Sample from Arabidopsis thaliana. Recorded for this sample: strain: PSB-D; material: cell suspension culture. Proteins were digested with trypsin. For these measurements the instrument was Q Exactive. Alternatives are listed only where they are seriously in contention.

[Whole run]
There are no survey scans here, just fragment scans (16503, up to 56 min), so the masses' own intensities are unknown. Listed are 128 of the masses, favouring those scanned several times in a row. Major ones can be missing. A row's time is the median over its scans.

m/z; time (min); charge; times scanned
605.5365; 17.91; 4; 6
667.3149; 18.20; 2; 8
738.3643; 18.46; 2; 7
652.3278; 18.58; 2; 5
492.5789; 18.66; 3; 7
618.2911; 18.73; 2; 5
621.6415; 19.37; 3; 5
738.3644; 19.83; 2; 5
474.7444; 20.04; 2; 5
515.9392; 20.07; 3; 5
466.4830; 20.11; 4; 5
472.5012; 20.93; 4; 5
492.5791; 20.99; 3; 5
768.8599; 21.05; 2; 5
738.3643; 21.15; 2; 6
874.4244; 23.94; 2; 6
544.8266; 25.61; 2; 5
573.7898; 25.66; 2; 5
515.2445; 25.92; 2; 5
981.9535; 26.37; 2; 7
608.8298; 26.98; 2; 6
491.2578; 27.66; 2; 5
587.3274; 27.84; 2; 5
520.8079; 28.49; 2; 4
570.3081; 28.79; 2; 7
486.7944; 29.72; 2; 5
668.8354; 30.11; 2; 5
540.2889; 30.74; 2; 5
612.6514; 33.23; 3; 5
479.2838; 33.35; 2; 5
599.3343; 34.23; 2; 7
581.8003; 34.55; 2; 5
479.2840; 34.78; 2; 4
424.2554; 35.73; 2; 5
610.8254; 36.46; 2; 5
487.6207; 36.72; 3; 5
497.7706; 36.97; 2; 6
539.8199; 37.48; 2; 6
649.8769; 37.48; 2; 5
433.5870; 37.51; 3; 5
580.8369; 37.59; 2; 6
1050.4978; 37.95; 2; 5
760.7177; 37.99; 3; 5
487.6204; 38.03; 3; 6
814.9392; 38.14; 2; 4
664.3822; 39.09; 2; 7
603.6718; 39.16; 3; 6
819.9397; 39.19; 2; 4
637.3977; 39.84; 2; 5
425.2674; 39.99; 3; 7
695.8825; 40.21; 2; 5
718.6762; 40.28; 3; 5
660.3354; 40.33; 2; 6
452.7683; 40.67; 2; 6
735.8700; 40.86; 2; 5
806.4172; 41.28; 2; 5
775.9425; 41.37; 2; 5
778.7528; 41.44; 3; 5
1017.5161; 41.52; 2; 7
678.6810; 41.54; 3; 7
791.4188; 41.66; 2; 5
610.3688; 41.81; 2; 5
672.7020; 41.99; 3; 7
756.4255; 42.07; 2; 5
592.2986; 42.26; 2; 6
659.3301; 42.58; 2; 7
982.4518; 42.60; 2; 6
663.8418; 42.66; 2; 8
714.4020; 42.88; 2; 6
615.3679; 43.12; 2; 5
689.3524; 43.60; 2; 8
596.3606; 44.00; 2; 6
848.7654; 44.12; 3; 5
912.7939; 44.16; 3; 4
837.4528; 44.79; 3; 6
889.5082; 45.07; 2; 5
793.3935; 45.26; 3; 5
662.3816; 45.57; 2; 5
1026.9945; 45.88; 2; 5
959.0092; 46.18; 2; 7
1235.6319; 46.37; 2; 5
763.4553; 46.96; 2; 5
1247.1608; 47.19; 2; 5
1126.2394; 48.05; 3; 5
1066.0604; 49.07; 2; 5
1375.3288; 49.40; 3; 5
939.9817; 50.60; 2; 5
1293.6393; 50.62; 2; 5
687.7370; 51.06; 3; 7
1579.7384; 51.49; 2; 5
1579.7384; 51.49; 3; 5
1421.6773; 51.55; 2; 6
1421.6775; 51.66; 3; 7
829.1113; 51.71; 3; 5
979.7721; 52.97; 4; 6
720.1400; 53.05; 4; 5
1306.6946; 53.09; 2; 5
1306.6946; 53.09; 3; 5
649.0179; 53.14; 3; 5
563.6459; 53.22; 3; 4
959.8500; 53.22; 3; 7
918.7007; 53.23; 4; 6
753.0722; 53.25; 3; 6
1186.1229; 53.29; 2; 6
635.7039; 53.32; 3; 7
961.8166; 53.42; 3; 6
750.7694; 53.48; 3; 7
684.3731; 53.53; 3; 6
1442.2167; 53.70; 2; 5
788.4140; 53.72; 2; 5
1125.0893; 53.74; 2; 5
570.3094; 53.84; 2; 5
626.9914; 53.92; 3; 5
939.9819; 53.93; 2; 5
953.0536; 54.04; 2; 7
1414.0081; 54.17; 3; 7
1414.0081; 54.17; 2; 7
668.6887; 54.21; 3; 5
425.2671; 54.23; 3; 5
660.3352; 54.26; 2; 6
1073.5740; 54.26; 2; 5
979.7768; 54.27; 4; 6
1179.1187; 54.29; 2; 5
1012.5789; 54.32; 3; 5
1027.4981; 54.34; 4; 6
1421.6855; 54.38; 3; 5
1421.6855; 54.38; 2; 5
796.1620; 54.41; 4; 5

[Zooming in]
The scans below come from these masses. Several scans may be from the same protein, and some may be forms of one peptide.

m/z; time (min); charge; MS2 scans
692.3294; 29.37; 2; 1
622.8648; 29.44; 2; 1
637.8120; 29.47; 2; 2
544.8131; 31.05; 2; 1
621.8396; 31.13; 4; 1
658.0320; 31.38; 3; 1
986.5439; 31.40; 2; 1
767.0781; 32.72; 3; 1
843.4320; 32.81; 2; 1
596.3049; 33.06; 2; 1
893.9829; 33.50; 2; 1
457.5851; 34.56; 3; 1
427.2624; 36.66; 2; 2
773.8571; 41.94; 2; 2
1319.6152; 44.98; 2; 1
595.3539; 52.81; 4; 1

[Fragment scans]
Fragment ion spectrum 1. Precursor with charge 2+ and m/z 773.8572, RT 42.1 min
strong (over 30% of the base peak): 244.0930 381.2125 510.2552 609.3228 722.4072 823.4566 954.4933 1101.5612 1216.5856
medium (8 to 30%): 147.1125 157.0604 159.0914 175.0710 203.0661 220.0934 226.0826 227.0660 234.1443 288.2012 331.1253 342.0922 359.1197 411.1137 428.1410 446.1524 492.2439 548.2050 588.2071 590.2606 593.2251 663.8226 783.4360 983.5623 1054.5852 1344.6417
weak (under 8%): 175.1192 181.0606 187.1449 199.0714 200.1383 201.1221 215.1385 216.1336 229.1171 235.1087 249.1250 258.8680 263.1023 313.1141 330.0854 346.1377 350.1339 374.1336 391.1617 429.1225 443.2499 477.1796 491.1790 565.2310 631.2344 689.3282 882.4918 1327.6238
Sequence: SDQDFMTLVEFSK - very strong, 99%
Source protein: a variant or close relative of Glycine-rich domain-containing protein 1 (GRDP1, Q9ZQ47)
Fragment assignments: y1 (147.1125), a2 (175.0710), internal TL-CO (187.1449), internal VE-CO (201.1221), b2 (203.0661), internal TL (215.1385), y2-H2O (216.1336), internal VE (229.1171), y2 (234.1443), internal FS (235.1087), internal DQ (244.0930), internal DF (263.1023), b3-H2O (313.1141), b3 (331.1253), internal DQD (359.1197), y3 (381.2125), internal QDF (391.1617), b4-H2O (428.1410), b4-NH3 (429.1225), internal TLVE (443.2499), b4 (446.1524), y4-H2O (492.2439), y4 (510.2552), b5 (593.2251), y5 (609.3228), y11-H2O++ (663.8226), y6 (722.4072), y7 (823.4566), y8 (954.4933), y9 (1101.5612), y10 (1216.5856), y11-NH3 (1327.6238), y11 (1344.6417)

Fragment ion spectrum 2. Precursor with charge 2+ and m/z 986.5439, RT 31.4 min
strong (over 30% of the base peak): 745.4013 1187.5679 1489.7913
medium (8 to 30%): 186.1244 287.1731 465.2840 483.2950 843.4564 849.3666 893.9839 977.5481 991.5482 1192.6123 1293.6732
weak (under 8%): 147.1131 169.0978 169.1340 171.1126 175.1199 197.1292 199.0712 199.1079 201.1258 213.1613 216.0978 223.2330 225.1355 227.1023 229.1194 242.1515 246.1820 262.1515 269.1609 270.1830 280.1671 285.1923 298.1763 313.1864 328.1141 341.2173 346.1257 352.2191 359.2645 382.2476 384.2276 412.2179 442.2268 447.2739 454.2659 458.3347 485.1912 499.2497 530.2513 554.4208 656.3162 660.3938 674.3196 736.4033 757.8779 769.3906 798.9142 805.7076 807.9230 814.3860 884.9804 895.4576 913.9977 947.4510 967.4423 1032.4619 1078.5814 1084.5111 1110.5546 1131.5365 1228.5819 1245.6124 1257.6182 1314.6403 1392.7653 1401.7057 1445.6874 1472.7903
Sequence: GKTPVPVTNSPYASDVLVK - very strong, 99%
Source protein: Glycine-rich domain-containing protein 1 (GRDP1, Q9ZQ47)
Fragment assignments: y1 (147.1131), b2-NH3 (169.0978), internal PV-CO (169.1340), internal TP-CO (171.1126), b2 (186.1244), internal PV (197.1292), internal TP (199.1079), internal VT (201.1258), internal VL (213.1613), internal TN (216.0978), y2 (246.1820), b3-H2O (269.1609), internal TPV-H2O (280.1671), b3 (287.1731), internal TPV (298.1763), y3 (359.2645), b4 (384.2276), internal PVTN (412.2179), y4 (458.3347), b5-H2O (465.2840), b5 (483.2950), internal PVTNS (499.2497), y6 (660.3938), y14-H2O++ (736.4033), y14++ (745.4013), b15++ (757.8779), y16++ (843.4564), y17-H2O++ (884.9804), y17++ (893.9839), precursor-H2O++ (977.5481), y9 (991.5482), b11 (1078.5814), y11 (1192.6123), y12 (1293.6732), y14 (1489.7913)

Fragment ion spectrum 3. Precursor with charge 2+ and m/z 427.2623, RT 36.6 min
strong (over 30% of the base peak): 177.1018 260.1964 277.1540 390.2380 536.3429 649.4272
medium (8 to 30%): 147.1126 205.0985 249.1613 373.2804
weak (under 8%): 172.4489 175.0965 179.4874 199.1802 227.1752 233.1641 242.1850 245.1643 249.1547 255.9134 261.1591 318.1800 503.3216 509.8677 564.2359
Sequence: GFLYLIK - very strong, 99%
Source protein: Glycine-rich domain-containing protein 1 (GRDP1, Q9ZQ47)
Fragment assignments: y1 (147.1126), a2 (177.1018), internal LI-CO (199.1802), b2 (205.0985), internal LI (227.1752), internal FL-CO (233.1641), y2-H2O (242.1850), internal LY-CO (249.1613), y2 (260.1964), internal FL (261.1591), internal LY (277.1540), b3 (318.1800), y3 (373.2804), y6-NH3++ (390.2380), internal LYLI (503.3216), y4 (536.3429), y5 (649.4272)

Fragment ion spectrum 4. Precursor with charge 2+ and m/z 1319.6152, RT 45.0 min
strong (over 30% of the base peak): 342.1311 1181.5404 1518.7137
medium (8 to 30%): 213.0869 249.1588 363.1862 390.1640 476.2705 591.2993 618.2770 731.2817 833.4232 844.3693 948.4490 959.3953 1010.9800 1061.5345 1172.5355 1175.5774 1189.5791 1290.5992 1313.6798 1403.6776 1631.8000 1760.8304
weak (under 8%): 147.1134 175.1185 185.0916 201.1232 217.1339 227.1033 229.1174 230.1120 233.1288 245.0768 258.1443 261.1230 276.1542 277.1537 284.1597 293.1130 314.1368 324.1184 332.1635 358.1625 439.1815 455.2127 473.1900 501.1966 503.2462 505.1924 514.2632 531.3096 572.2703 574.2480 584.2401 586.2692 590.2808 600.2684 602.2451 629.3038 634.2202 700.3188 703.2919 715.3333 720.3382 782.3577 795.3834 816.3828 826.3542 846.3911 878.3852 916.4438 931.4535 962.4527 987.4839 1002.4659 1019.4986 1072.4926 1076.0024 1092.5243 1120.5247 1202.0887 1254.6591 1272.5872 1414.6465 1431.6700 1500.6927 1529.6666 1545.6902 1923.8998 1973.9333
Sequence: LYPDEPYELDLDNIDLEDISEK - very strong, 99%
Source protein: Glycine-rich domain-containing protein 1 (GRDP1, Q9ZQ47)
Fragment assignments: y1 (147.1134), internal PD-CO (185.0916), internal IS (201.1232), internal PD (213.0869), internal EP (227.1033), internal LD (229.1174), internal YP-CO (233.1288), internal DE (245.0768), a2 (249.1588), y2-H2O (258.1443), internal YP (261.1230), y2 (276.1542), b2 (277.1537), internal YE (293.1130), internal PDE-H2O (324.1184), internal PDE (342.1311), internal ELD (358.1625), y3 (363.1862), internal EPY (390.1640), internal PDEP (439.1815), internal DLED (473.1900), y4 (476.2705), internal PYEL (503.2462), internal YPDE (505.1924), a5 (590.2808), y5 (591.2993), b5-H2O (600.2684), internal PDEPY (602.2451), b5 (618.2770), b6 (715.3333), y6 (720.3382), internal PDEPYE (731.2817), y7 (833.4232), b7 (878.3852), y8 (948.4490), y16++ (962.4527), y17-NH3++ (1002.4659), y17++ (1010.9800), y9 (1061.5345), a9 (1092.5243), b9 (1120.5247), y20-H2O++ (1172.5355), y10 (1175.5774), y20++ (1181.5404), y11-H2O (1272.5872), y11 (1290.5992), y12 (1403.6776), y13-H2O (1500.6927), y13 (1518.7137), y14 (1631.8000), y15 (1760.8304), y16 (1923.8998)

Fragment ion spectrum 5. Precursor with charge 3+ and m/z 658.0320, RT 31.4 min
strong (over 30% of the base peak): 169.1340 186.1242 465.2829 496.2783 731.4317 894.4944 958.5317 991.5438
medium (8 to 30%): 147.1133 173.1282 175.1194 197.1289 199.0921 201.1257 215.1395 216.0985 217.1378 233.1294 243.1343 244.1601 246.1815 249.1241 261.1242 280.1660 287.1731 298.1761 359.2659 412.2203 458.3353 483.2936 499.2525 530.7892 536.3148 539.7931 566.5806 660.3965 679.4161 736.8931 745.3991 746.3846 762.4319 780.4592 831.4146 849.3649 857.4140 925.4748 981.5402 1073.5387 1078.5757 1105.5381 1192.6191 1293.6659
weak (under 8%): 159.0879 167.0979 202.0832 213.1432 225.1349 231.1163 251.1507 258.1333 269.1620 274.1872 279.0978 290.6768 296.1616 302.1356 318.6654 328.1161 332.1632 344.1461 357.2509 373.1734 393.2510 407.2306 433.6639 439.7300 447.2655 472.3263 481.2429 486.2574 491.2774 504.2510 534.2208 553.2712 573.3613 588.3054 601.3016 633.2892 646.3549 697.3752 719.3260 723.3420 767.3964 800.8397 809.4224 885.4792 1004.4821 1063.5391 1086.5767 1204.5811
The same neutral mass as scan 2, in a different charge state and at about the same time. The peaks in common include that scan's y2, y3, y4, y6, y9, y11, y12 and y14++.
Sequence: GKTPVPVTNSPYASDVLVK - very strong, 99%
Source protein: Glycine-rich domain-containing protein 1 (GRDP1, Q9ZQ47)
Fragment assignments: y1 (147.1133), internal PV-CO (169.1340), internal VT-CO (173.1282), b2 (186.1242), internal PV (197.1289), internal VT (201.1257), internal NS (202.0832), internal TN (216.0985), internal PY-CO (233.1294), y2 (246.1815), internal PY (261.1242), b3-H2O (269.1620), internal TPV-H2O (280.1660), b3 (287.1731), b6++ (290.6768), internal TPV (298.1761), internal SDV (302.1356), internal PYA (332.1632), y3 (359.2659), internal ASDV (373.1734), internal PVPV (393.2510), internal PVTN (412.2203), y4 (458.3353), b5-H2O (465.2829), b5 (483.2936), b10++ (491.2774), y9++ (496.2783), internal PVTNS (499.2525), b11-H2O++ (530.7892), internal PYASD (534.2208), b11++ (539.7931), y5 (573.3613), y11-NH3++ (588.3054), internal PYASDV (633.2892), y6 (660.3965), b7 (679.4161), y7 (731.4317), y14-NH3++ (736.8931), y14++ (745.3991), b8 (780.4592), y17-NH3++ (885.4792), b10 (981.5402), y9 (991.5438), y11 (1192.6191), y12 (1293.6659)

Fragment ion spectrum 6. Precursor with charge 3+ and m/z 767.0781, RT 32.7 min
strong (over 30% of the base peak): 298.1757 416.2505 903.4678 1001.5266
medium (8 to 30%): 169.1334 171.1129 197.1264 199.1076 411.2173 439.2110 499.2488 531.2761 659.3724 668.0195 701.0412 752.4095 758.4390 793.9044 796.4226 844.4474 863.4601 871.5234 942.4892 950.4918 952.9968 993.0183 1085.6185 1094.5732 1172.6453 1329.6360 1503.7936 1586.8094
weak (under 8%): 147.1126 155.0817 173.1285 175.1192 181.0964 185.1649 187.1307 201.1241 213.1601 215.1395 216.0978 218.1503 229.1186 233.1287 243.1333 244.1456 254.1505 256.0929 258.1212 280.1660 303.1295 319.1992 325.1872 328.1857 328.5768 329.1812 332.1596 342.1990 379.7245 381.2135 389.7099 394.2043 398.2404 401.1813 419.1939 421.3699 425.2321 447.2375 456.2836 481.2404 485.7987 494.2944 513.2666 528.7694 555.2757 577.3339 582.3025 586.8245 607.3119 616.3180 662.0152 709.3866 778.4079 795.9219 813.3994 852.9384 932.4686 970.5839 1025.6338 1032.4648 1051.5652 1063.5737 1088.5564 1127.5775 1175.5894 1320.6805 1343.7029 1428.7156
Sequence: TPVPVTNSPYASDVLVKDPTAK - very strong, 99%
Source protein: Glycine-rich domain-containing protein 1 (GRDP1, Q9ZQ47)
Fragment assignments: y1 (147.1126), internal PV-CO (169.1334), a2 (171.1129), b2-H2O (181.0964), internal VL-CO (185.1649), internal PV (197.1264), b2 (199.1076), y2-NH3 (201.1241), internal VL (213.1601), internal TN (216.0978), y2 (218.1503), b3-H2O (280.1660), b3 (298.1757), internal TNS (303.1295), y3 (319.1992), internal DVL (328.1857), internal PYA (332.1596), y7++ (379.7245), y4-H2O (398.2404), y4 (416.2505), internal SPYA (419.1939), internal LVKD (456.2836), y9++ (485.7987), b5 (494.2944), internal PVTNS (499.2488), y5-H2O (513.2666), y5 (531.2761), b6-H2O (577.3339), y11++ (586.8245), y6 (659.3724), y19+++ (668.0195), y20+++ (701.0412), b7 (709.3866), y14++ (752.4095), y7 (758.4390), b8-H2O (778.4079), y15++ (795.9219), b8 (796.4226), y16++ (852.9384), y8 (871.5234), y17++ (903.4678), b18++ (942.4892), y18++ (952.9968), y9 (970.5839), y19-NH3++ (993.0183), y19++ (1001.5266), y10 (1085.6185), b11 (1127.5775), y11 (1172.6453), b13 (1329.6360), b14 (1428.7156), y14 (1503.7936)

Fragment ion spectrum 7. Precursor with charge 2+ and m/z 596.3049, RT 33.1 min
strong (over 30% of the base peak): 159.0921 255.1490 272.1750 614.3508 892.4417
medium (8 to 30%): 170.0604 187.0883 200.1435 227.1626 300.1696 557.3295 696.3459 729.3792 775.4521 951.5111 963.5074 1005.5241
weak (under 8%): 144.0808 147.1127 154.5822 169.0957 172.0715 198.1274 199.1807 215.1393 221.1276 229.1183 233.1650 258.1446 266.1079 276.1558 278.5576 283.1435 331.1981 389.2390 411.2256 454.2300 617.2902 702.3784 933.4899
Sequence: WLYDGPALEK - very strong, 99%
Source protein: Glycine-rich domain-containing protein 1 (GRDP1, Q9ZQ47)
Fragment assignments: y1 (147.1127), immonium W (159.0921), internal PA (169.0957), y2-H2O (258.1446), a2 (272.1750), y2 (276.1558), b2 (300.1696), y3 (389.2390), internal PALE (411.2256), y5 (557.3295), y6 (614.3508), y7 (729.3792), y8 (892.4417), y9 (1005.5241)

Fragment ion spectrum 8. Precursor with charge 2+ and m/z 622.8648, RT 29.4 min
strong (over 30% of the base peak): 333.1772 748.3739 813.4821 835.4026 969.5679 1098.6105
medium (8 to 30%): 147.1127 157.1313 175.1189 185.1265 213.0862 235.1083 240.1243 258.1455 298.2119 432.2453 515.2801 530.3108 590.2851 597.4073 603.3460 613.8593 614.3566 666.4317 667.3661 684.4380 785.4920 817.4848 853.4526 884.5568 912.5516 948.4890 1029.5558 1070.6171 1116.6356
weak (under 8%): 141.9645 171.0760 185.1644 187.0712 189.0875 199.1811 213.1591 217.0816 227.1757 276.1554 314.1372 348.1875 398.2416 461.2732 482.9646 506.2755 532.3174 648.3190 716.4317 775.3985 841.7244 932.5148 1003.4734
Sequence: RLTILSEVGEK - very strong, 99%
Source protein: Glycine-rich domain-containing protein 1 (GRDP1, Q9ZQ47)
Fragment assignments: y1 (147.1127), internal GE (187.0712), internal SE-CO (189.0875), internal IL-CO (199.1811), internal SE (217.0816), internal IL (227.1757), y2-H2O (258.1455), y2 (276.1554), y3 (333.1772), b7-H2O++ (398.2416), y4 (432.2453), b5 (597.4073), precursor-H2O++ (613.8593), y6 (648.3190), b6-H2O (666.4317), b6 (684.4380), a7 (785.4920), b7 (813.4821), a8 (884.5568), b8 (912.5516), b9 (969.5679), y10-H2O (1070.6171), b10 (1098.6105)

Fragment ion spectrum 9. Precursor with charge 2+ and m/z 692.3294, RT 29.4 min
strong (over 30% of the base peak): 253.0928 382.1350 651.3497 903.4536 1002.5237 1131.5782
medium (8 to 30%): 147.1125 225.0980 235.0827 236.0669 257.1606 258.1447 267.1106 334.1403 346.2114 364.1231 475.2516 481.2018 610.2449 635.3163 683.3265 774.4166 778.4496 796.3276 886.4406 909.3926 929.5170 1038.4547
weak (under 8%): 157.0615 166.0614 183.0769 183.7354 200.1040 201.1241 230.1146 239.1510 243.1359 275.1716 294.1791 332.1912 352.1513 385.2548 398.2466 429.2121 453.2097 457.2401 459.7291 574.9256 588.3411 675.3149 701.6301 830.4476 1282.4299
Sequence: DHEVEWLEAQK - very strong, 99%
Source protein: Glycine-rich domain-containing protein 1 (GRDP1, Q9ZQ47)
Fragment assignments: y1 (147.1125), internal AQ (200.1040), a2 (225.0980), b2-H2O (235.0827), internal LE (243.1359), b2 (253.0928), y2-H2O (257.1606), y2-NH3 (258.1447), internal HE (267.1106), y2 (275.1716), y3 (346.2114), b3-H2O (364.1231), b3 (382.1350), internal EWL (429.2121), a4 (453.2097), y4-H2O (457.2401), y4 (475.2516), b4 (481.2018), y5 (588.3411), b5 (610.2449), precursor-H2O++ (683.3265), y6 (774.4166), b6 (796.3276), y7-NH3 (886.4406), y7 (903.4536), y8 (1002.5237), b8 (1038.4547), y9 (1131.5782)

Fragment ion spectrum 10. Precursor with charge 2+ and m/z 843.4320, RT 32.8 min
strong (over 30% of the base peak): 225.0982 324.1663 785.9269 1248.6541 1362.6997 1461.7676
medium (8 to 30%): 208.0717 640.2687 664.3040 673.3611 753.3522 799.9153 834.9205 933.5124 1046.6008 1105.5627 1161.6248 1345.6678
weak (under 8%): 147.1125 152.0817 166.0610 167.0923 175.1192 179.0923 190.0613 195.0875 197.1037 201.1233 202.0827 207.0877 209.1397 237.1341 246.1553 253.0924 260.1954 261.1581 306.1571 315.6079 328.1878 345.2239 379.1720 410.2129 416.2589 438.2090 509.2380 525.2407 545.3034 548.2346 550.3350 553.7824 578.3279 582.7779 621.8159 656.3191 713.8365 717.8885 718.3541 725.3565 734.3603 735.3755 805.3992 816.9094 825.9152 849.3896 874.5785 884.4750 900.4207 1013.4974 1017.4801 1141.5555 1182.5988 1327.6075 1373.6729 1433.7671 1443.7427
Sequence: SHVNSDIFLQEAVAR - very strong, 99%
Source protein: Glycine-rich domain-containing protein 1 (GRDP1, Q9ZQ47)
Fragment assignments: y1 (175.1192), a2 (197.1037), internal NS (202.0827), b2-H2O (207.0877), internal HV-CO (209.1397), b2 (225.0982), internal HV (237.1341), y2 (246.1553), internal IF (261.1581), b3-H2O (306.1571), b3 (324.1663), y3 (345.2239), a4 (410.2129), y4 (416.2589), b4 (438.2090), b5 (525.2407), y5 (545.3034), b6 (640.2687), y6 (673.3611), a7 (725.3565), b7 (753.3522), y14++ (799.9153), precursor-NH3++ (834.9205), b8 (900.4207), y8 (933.5124), b9 (1013.4974), y9 (1046.6008), b10 (1141.5555), y10 (1161.6248), y11 (1248.6541), y12-NH3 (1345.6678), y12 (1362.6997), y13 (1461.7676)

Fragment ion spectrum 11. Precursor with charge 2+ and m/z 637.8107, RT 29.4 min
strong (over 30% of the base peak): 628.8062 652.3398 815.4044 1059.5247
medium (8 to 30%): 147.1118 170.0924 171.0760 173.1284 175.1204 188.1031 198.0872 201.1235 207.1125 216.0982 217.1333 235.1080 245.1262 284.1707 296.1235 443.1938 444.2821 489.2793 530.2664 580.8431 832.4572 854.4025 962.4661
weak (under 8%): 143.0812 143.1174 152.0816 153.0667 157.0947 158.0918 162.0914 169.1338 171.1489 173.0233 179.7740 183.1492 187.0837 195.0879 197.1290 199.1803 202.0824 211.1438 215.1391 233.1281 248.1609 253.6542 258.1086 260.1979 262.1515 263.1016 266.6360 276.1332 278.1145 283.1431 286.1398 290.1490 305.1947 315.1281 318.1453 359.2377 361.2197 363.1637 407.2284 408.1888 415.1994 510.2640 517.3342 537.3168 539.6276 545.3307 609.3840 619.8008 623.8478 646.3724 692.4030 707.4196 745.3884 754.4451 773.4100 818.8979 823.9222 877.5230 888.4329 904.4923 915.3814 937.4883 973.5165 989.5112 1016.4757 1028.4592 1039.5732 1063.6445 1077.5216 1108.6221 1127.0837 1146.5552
Sequence: QSPFYYQVSR - very strong, 99%
Source protein: Glycine-rich domain-containing protein 1 (GRDP1, Q9ZQ47)
Fragment assignments: y1-NH3 (158.0918), y1 (175.1204), a2 (188.1031), b2-H2O (198.0872), b2 (216.0982), y2-NH3 (245.1262), y2 (262.1515), b3-NH3 (296.1235), y3 (361.2197), internal PFY (408.1888), b4-NH3 (443.1938), y4 (489.2793), y8++ (530.2664), precursor-H2O++ (628.8062), y5 (652.3398), y6 (815.4044), y7 (962.4661), y8 (1059.5247), y9 (1146.5552)

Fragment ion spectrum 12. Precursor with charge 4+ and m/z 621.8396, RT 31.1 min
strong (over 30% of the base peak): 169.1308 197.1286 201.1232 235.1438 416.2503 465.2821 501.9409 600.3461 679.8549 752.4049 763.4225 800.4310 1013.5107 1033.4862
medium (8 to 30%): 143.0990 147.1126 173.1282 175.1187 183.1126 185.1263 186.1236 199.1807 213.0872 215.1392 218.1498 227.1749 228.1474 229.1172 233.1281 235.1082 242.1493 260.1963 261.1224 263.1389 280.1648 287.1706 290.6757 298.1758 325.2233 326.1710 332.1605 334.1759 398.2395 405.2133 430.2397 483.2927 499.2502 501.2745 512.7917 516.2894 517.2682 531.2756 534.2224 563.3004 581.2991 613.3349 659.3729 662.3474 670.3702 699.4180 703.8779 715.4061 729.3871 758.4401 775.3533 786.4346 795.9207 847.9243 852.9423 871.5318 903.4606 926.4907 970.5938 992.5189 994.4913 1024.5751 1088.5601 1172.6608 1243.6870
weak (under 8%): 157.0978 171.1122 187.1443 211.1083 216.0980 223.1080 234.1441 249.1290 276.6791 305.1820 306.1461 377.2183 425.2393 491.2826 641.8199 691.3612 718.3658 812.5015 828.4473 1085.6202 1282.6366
Relative to scan 6, this peptide measures about 185.12 Da heavier. Shared peaks include that scan's y8, y9, y10, y11, y14++, y15++, y16++ and y17++. Moved by the same mass: that scan's b3 to 483.2927 (b5 here).
Sequence: GKTPVPVTNSPYASDVLVKDPTAK - very strong, 99%
Source protein: Glycine-rich domain-containing protein 1 (GRDP1, Q9ZQ47)
Fragment assignments: y1 (147.1126), b2 (186.1236), y2-NH3 (201.1232), y2 (218.1498), b5++ (242.1493), internal TPV-H2O (280.1648), b3 (287.1706), b6++ (290.6757), internal TPV (298.1758), internal PYA (332.1605), y4-H2O (398.2395), y4 (416.2503), b5-H2O (465.2821), b5 (483.2927), internal PVTNS (499.2502), y14+++ (501.9409), y5 (531.2756), internal PYASD (534.2224), y6 (659.3729), b14-H2O++ (691.3612), y13++ (703.8779), y14++ (752.4049), y7 (758.4401), y15++ (795.9207), y16++ (852.9423), y8 (871.5318), y17++ (903.4606), y9 (970.5938), y19-H2O++ (992.5189), y10 (1085.6202), y11 (1172.6608), y12 (1243.6870)

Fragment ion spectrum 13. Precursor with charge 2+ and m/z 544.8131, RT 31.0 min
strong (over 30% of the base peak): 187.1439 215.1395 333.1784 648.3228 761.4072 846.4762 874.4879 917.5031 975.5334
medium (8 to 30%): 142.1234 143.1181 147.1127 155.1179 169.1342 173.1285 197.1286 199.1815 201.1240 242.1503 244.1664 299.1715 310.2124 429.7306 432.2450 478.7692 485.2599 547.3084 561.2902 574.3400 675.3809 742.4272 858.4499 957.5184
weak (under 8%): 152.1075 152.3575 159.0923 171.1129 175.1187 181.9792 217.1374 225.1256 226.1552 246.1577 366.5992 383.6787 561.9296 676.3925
Relative to scan 8, this peptide measures about 156.10 Da lighter. Shared peaks include scan 8's y1, y3, y4 and y6.
Sequence: LTILSEVGEK - very strong, 99%
Source protein: Glycine-rich domain-containing protein 1 (GRDP1, Q9ZQ47)
Fragment assignments: y1 (147.1127), internal LS-CO (173.1285), a2 (187.1439), b2-H2O (197.1286), internal LS (201.1240), b2 (215.1395), b3-H2O (310.2124), y3 (333.1784), y4 (432.2450), y5 (561.2902), y6 (648.3228), y7 (761.4072), y8 (874.4879), y9-H2O (957.5184), y9 (975.5334)

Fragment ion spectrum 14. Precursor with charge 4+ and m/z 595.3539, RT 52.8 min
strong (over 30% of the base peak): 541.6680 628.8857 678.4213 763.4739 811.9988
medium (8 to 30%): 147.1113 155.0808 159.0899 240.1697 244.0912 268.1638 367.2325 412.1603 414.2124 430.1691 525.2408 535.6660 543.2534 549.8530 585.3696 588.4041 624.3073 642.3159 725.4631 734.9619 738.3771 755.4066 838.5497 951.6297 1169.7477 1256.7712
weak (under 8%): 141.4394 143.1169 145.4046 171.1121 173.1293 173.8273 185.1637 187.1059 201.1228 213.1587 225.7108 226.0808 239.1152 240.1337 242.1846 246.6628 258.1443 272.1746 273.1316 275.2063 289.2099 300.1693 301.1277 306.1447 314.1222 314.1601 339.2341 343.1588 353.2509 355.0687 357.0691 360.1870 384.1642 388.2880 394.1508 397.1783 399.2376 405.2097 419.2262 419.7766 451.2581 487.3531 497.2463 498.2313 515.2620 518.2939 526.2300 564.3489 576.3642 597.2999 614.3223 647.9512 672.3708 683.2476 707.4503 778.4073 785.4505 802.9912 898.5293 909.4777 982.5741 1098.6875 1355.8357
Sequence: ENWLVLPGIVSAFILHTVLKK with an M+1 precursor - very strong, 99%
Source protein: a variant or close relative of Glycine-rich domain-containing protein 1 (GRDP1, Q9ZQ47)
Fragment assignments: internal GI-CO (143.1169), y1 (147.1113), internal PG (155.0808), immonium W (159.0899), internal GI (171.1121), internal TV-CO (173.1293), internal LV-CO (185.1637), internal VS (187.1059), internal TV (201.1228), internal LV (213.1587), b2-H2O (226.0808), internal VSA-H2O (240.1337), internal LK (242.1846), b2 (244.0912), internal VSA (258.1443), internal LPG (268.1638), internal WL-CO (272.1746), internal NW-CO (273.1316), y2 (275.2063), internal WL (300.1693), internal NW (301.1277), internal SAF (306.1447), internal VLPG (367.2325), y3 (388.2880), internal WLV (399.2376), internal VSAF (405.2097), b3-H2O (412.1603), internal NWL (414.2124), internal SAFI (419.2262), y7++ (419.7766), b3 (430.1691), y4 (487.3531), a4 (515.2620), b4-H2O (525.2408), b4-NH3 (526.2300), y15+++ (541.6680), b4 (543.2534), y9++ (549.8530), y10-H2O++ (576.3642), y10++ (585.3696), y5 (588.4041), a5 (614.3223), b5-H2O (624.3073), y11++ (628.8857), b5 (642.3159), y12++ (678.4213), y6-H2O (707.4503), y6 (725.4631), y13++ (734.9619), b6-NH3 (738.3771), b6 (755.4066), y14++ (763.4739), y15-H2O++ (802.9912), y15++ (811.9988), y7 (838.5497), b8 (909.4777), y8 (951.6297), y9 (1098.6875), y11 (1256.7712), y12 (1355.8357)

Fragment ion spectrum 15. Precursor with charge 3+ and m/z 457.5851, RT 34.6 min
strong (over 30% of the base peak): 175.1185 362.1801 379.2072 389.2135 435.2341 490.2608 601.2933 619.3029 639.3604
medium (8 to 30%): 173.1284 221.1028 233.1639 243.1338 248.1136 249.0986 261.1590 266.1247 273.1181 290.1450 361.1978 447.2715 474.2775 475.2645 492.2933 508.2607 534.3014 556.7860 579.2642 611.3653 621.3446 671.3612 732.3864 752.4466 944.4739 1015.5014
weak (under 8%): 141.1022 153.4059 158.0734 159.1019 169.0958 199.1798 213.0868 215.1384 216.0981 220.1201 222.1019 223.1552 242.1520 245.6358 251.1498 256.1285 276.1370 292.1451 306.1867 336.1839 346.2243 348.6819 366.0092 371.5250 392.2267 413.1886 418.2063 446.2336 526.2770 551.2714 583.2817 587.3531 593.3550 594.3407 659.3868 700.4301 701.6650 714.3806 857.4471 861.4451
Sequence: QHLLFLETVDR - very strong, 99%
Source protein: Glycine-rich domain-containing protein 1 (GRDP1, Q9ZQ47)
Fragment assignments: y1 (175.1185), internal LE-CO (215.1384), internal HL-CO (223.1552), internal LF-CO (233.1639), internal LE (243.1338), y4++ (245.6358), b2-H2O (248.1136), b2-NH3 (249.0986), internal HL (251.1498), internal LF (261.1590), b2 (266.1247), y2-NH3 (273.1181), y2 (290.1450), b3-H2O (361.1978), b3-NH3 (362.1801), b3 (379.2072), y3 (389.2135), b4-H2O (474.2775), b4-NH3 (475.2645), y4 (490.2608), b4 (492.2933), y5-H2O (601.2933), a5 (611.3653), y5 (619.3029), b5-H2O (621.3446), b5 (639.3604), y6-H2O (714.3806), y6 (732.3864), b6 (752.4466), y7-H2O (861.4451)

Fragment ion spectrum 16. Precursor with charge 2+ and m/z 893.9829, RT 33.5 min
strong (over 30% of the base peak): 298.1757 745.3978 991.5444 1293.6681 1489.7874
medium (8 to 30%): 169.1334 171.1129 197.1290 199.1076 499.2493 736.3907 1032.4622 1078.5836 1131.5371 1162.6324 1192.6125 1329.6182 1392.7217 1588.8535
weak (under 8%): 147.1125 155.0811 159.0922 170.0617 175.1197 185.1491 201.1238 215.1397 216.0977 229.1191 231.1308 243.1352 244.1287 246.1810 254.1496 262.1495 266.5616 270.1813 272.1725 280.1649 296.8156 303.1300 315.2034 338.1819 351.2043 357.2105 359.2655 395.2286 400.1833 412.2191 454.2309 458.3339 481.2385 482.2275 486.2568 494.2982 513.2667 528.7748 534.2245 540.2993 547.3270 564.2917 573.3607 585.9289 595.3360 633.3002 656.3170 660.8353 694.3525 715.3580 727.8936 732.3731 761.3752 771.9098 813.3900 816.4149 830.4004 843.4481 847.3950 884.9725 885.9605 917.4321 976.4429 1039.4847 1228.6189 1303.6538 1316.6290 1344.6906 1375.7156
Relative to scan 2, this peptide measures about 185.12 Da lighter. The peaks in common include scan 2's y2, y3, y4, y9, y11, y12, y14 and y14++. Shifted by that mass: scan 2's b4 to 199.1076 (b2 here), b5 to 298.1757 (b3 here).
Sequence: TPVPVTNSPYASDVLVK - very strong, 99%
Source protein: Glycine-rich domain-containing protein 1 (GRDP1, Q9ZQ47)
Fragment assignments: y1 (147.1125), internal PV-CO (169.1334), a2 (171.1129), internal PV (197.1290), b2 (199.1076), internal VT (201.1238), internal TN (216.0977), y2 (246.1810), a3 (270.1813), b3-H2O (280.1649), b3 (298.1757), internal TNS (303.1300), y3 (359.2655), b4 (395.2286), internal TNSP (400.1833), internal PVTN (412.2191), y4 (458.3339), b5 (494.2982), internal PVTNS (499.2493), y5 (573.3607), y14-H2O++ (736.3907), y14++ (745.3978), precursor-H2O++ (884.9725), y9 (991.5444), y10 (1078.5836), y11 (1192.6125), y12 (1293.6681), b13 (1329.6182), y13-NH3 (1375.7156), y13 (1392.7217), y14 (1489.7874), y15 (1588.8535)

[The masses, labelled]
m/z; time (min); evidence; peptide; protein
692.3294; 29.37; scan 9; DHEVEWLEAQK; GRDP1
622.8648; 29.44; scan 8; RLTILSEVGEK; GRDP1
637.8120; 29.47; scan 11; QSPFYYQVSR; GRDP1
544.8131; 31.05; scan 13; LTILSEVGEK; GRDP1
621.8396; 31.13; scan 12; GKTPVPVTNSPYASDVLVKDPTAK; GRDP1
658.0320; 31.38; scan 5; GKTPVPVTNSPYASDVLVK; GRDP1
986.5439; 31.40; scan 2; GKTPVPVTNSPYASDVLVK; GRDP1
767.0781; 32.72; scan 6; TPVPVTNSPYASDVLVKDPTAK; GRDP1
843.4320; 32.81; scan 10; SHVNSDIFLQEAVAR; GRDP1
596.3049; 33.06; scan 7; WLYDGPALEK; GRDP1
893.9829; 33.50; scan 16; TPVPVTNSPYASDVLVK; GRDP1
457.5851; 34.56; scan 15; QHLLFLETVDR; GRDP1
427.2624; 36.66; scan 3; GFLYLIK; GRDP1
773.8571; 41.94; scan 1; SDQDFMTLVEFSK; a variant or close relative of GRDP1
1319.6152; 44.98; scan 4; LYPDEPYELDLDNIDLEDISEK; GRDP1
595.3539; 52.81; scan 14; ENWLVLPGIVSAFILHTVLKK with an M+1 precursor; a variant or close relative of GRDP1

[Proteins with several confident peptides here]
- Scans 1, 2, 3, 4, 5, 6, 7, 8, 9, 10, 11, 12, 13, 14, 15 and 16: 15 peptides of Glycine-rich domain-containing protein 1 (GRDP1, Q9ZQ47) or of its close relatives.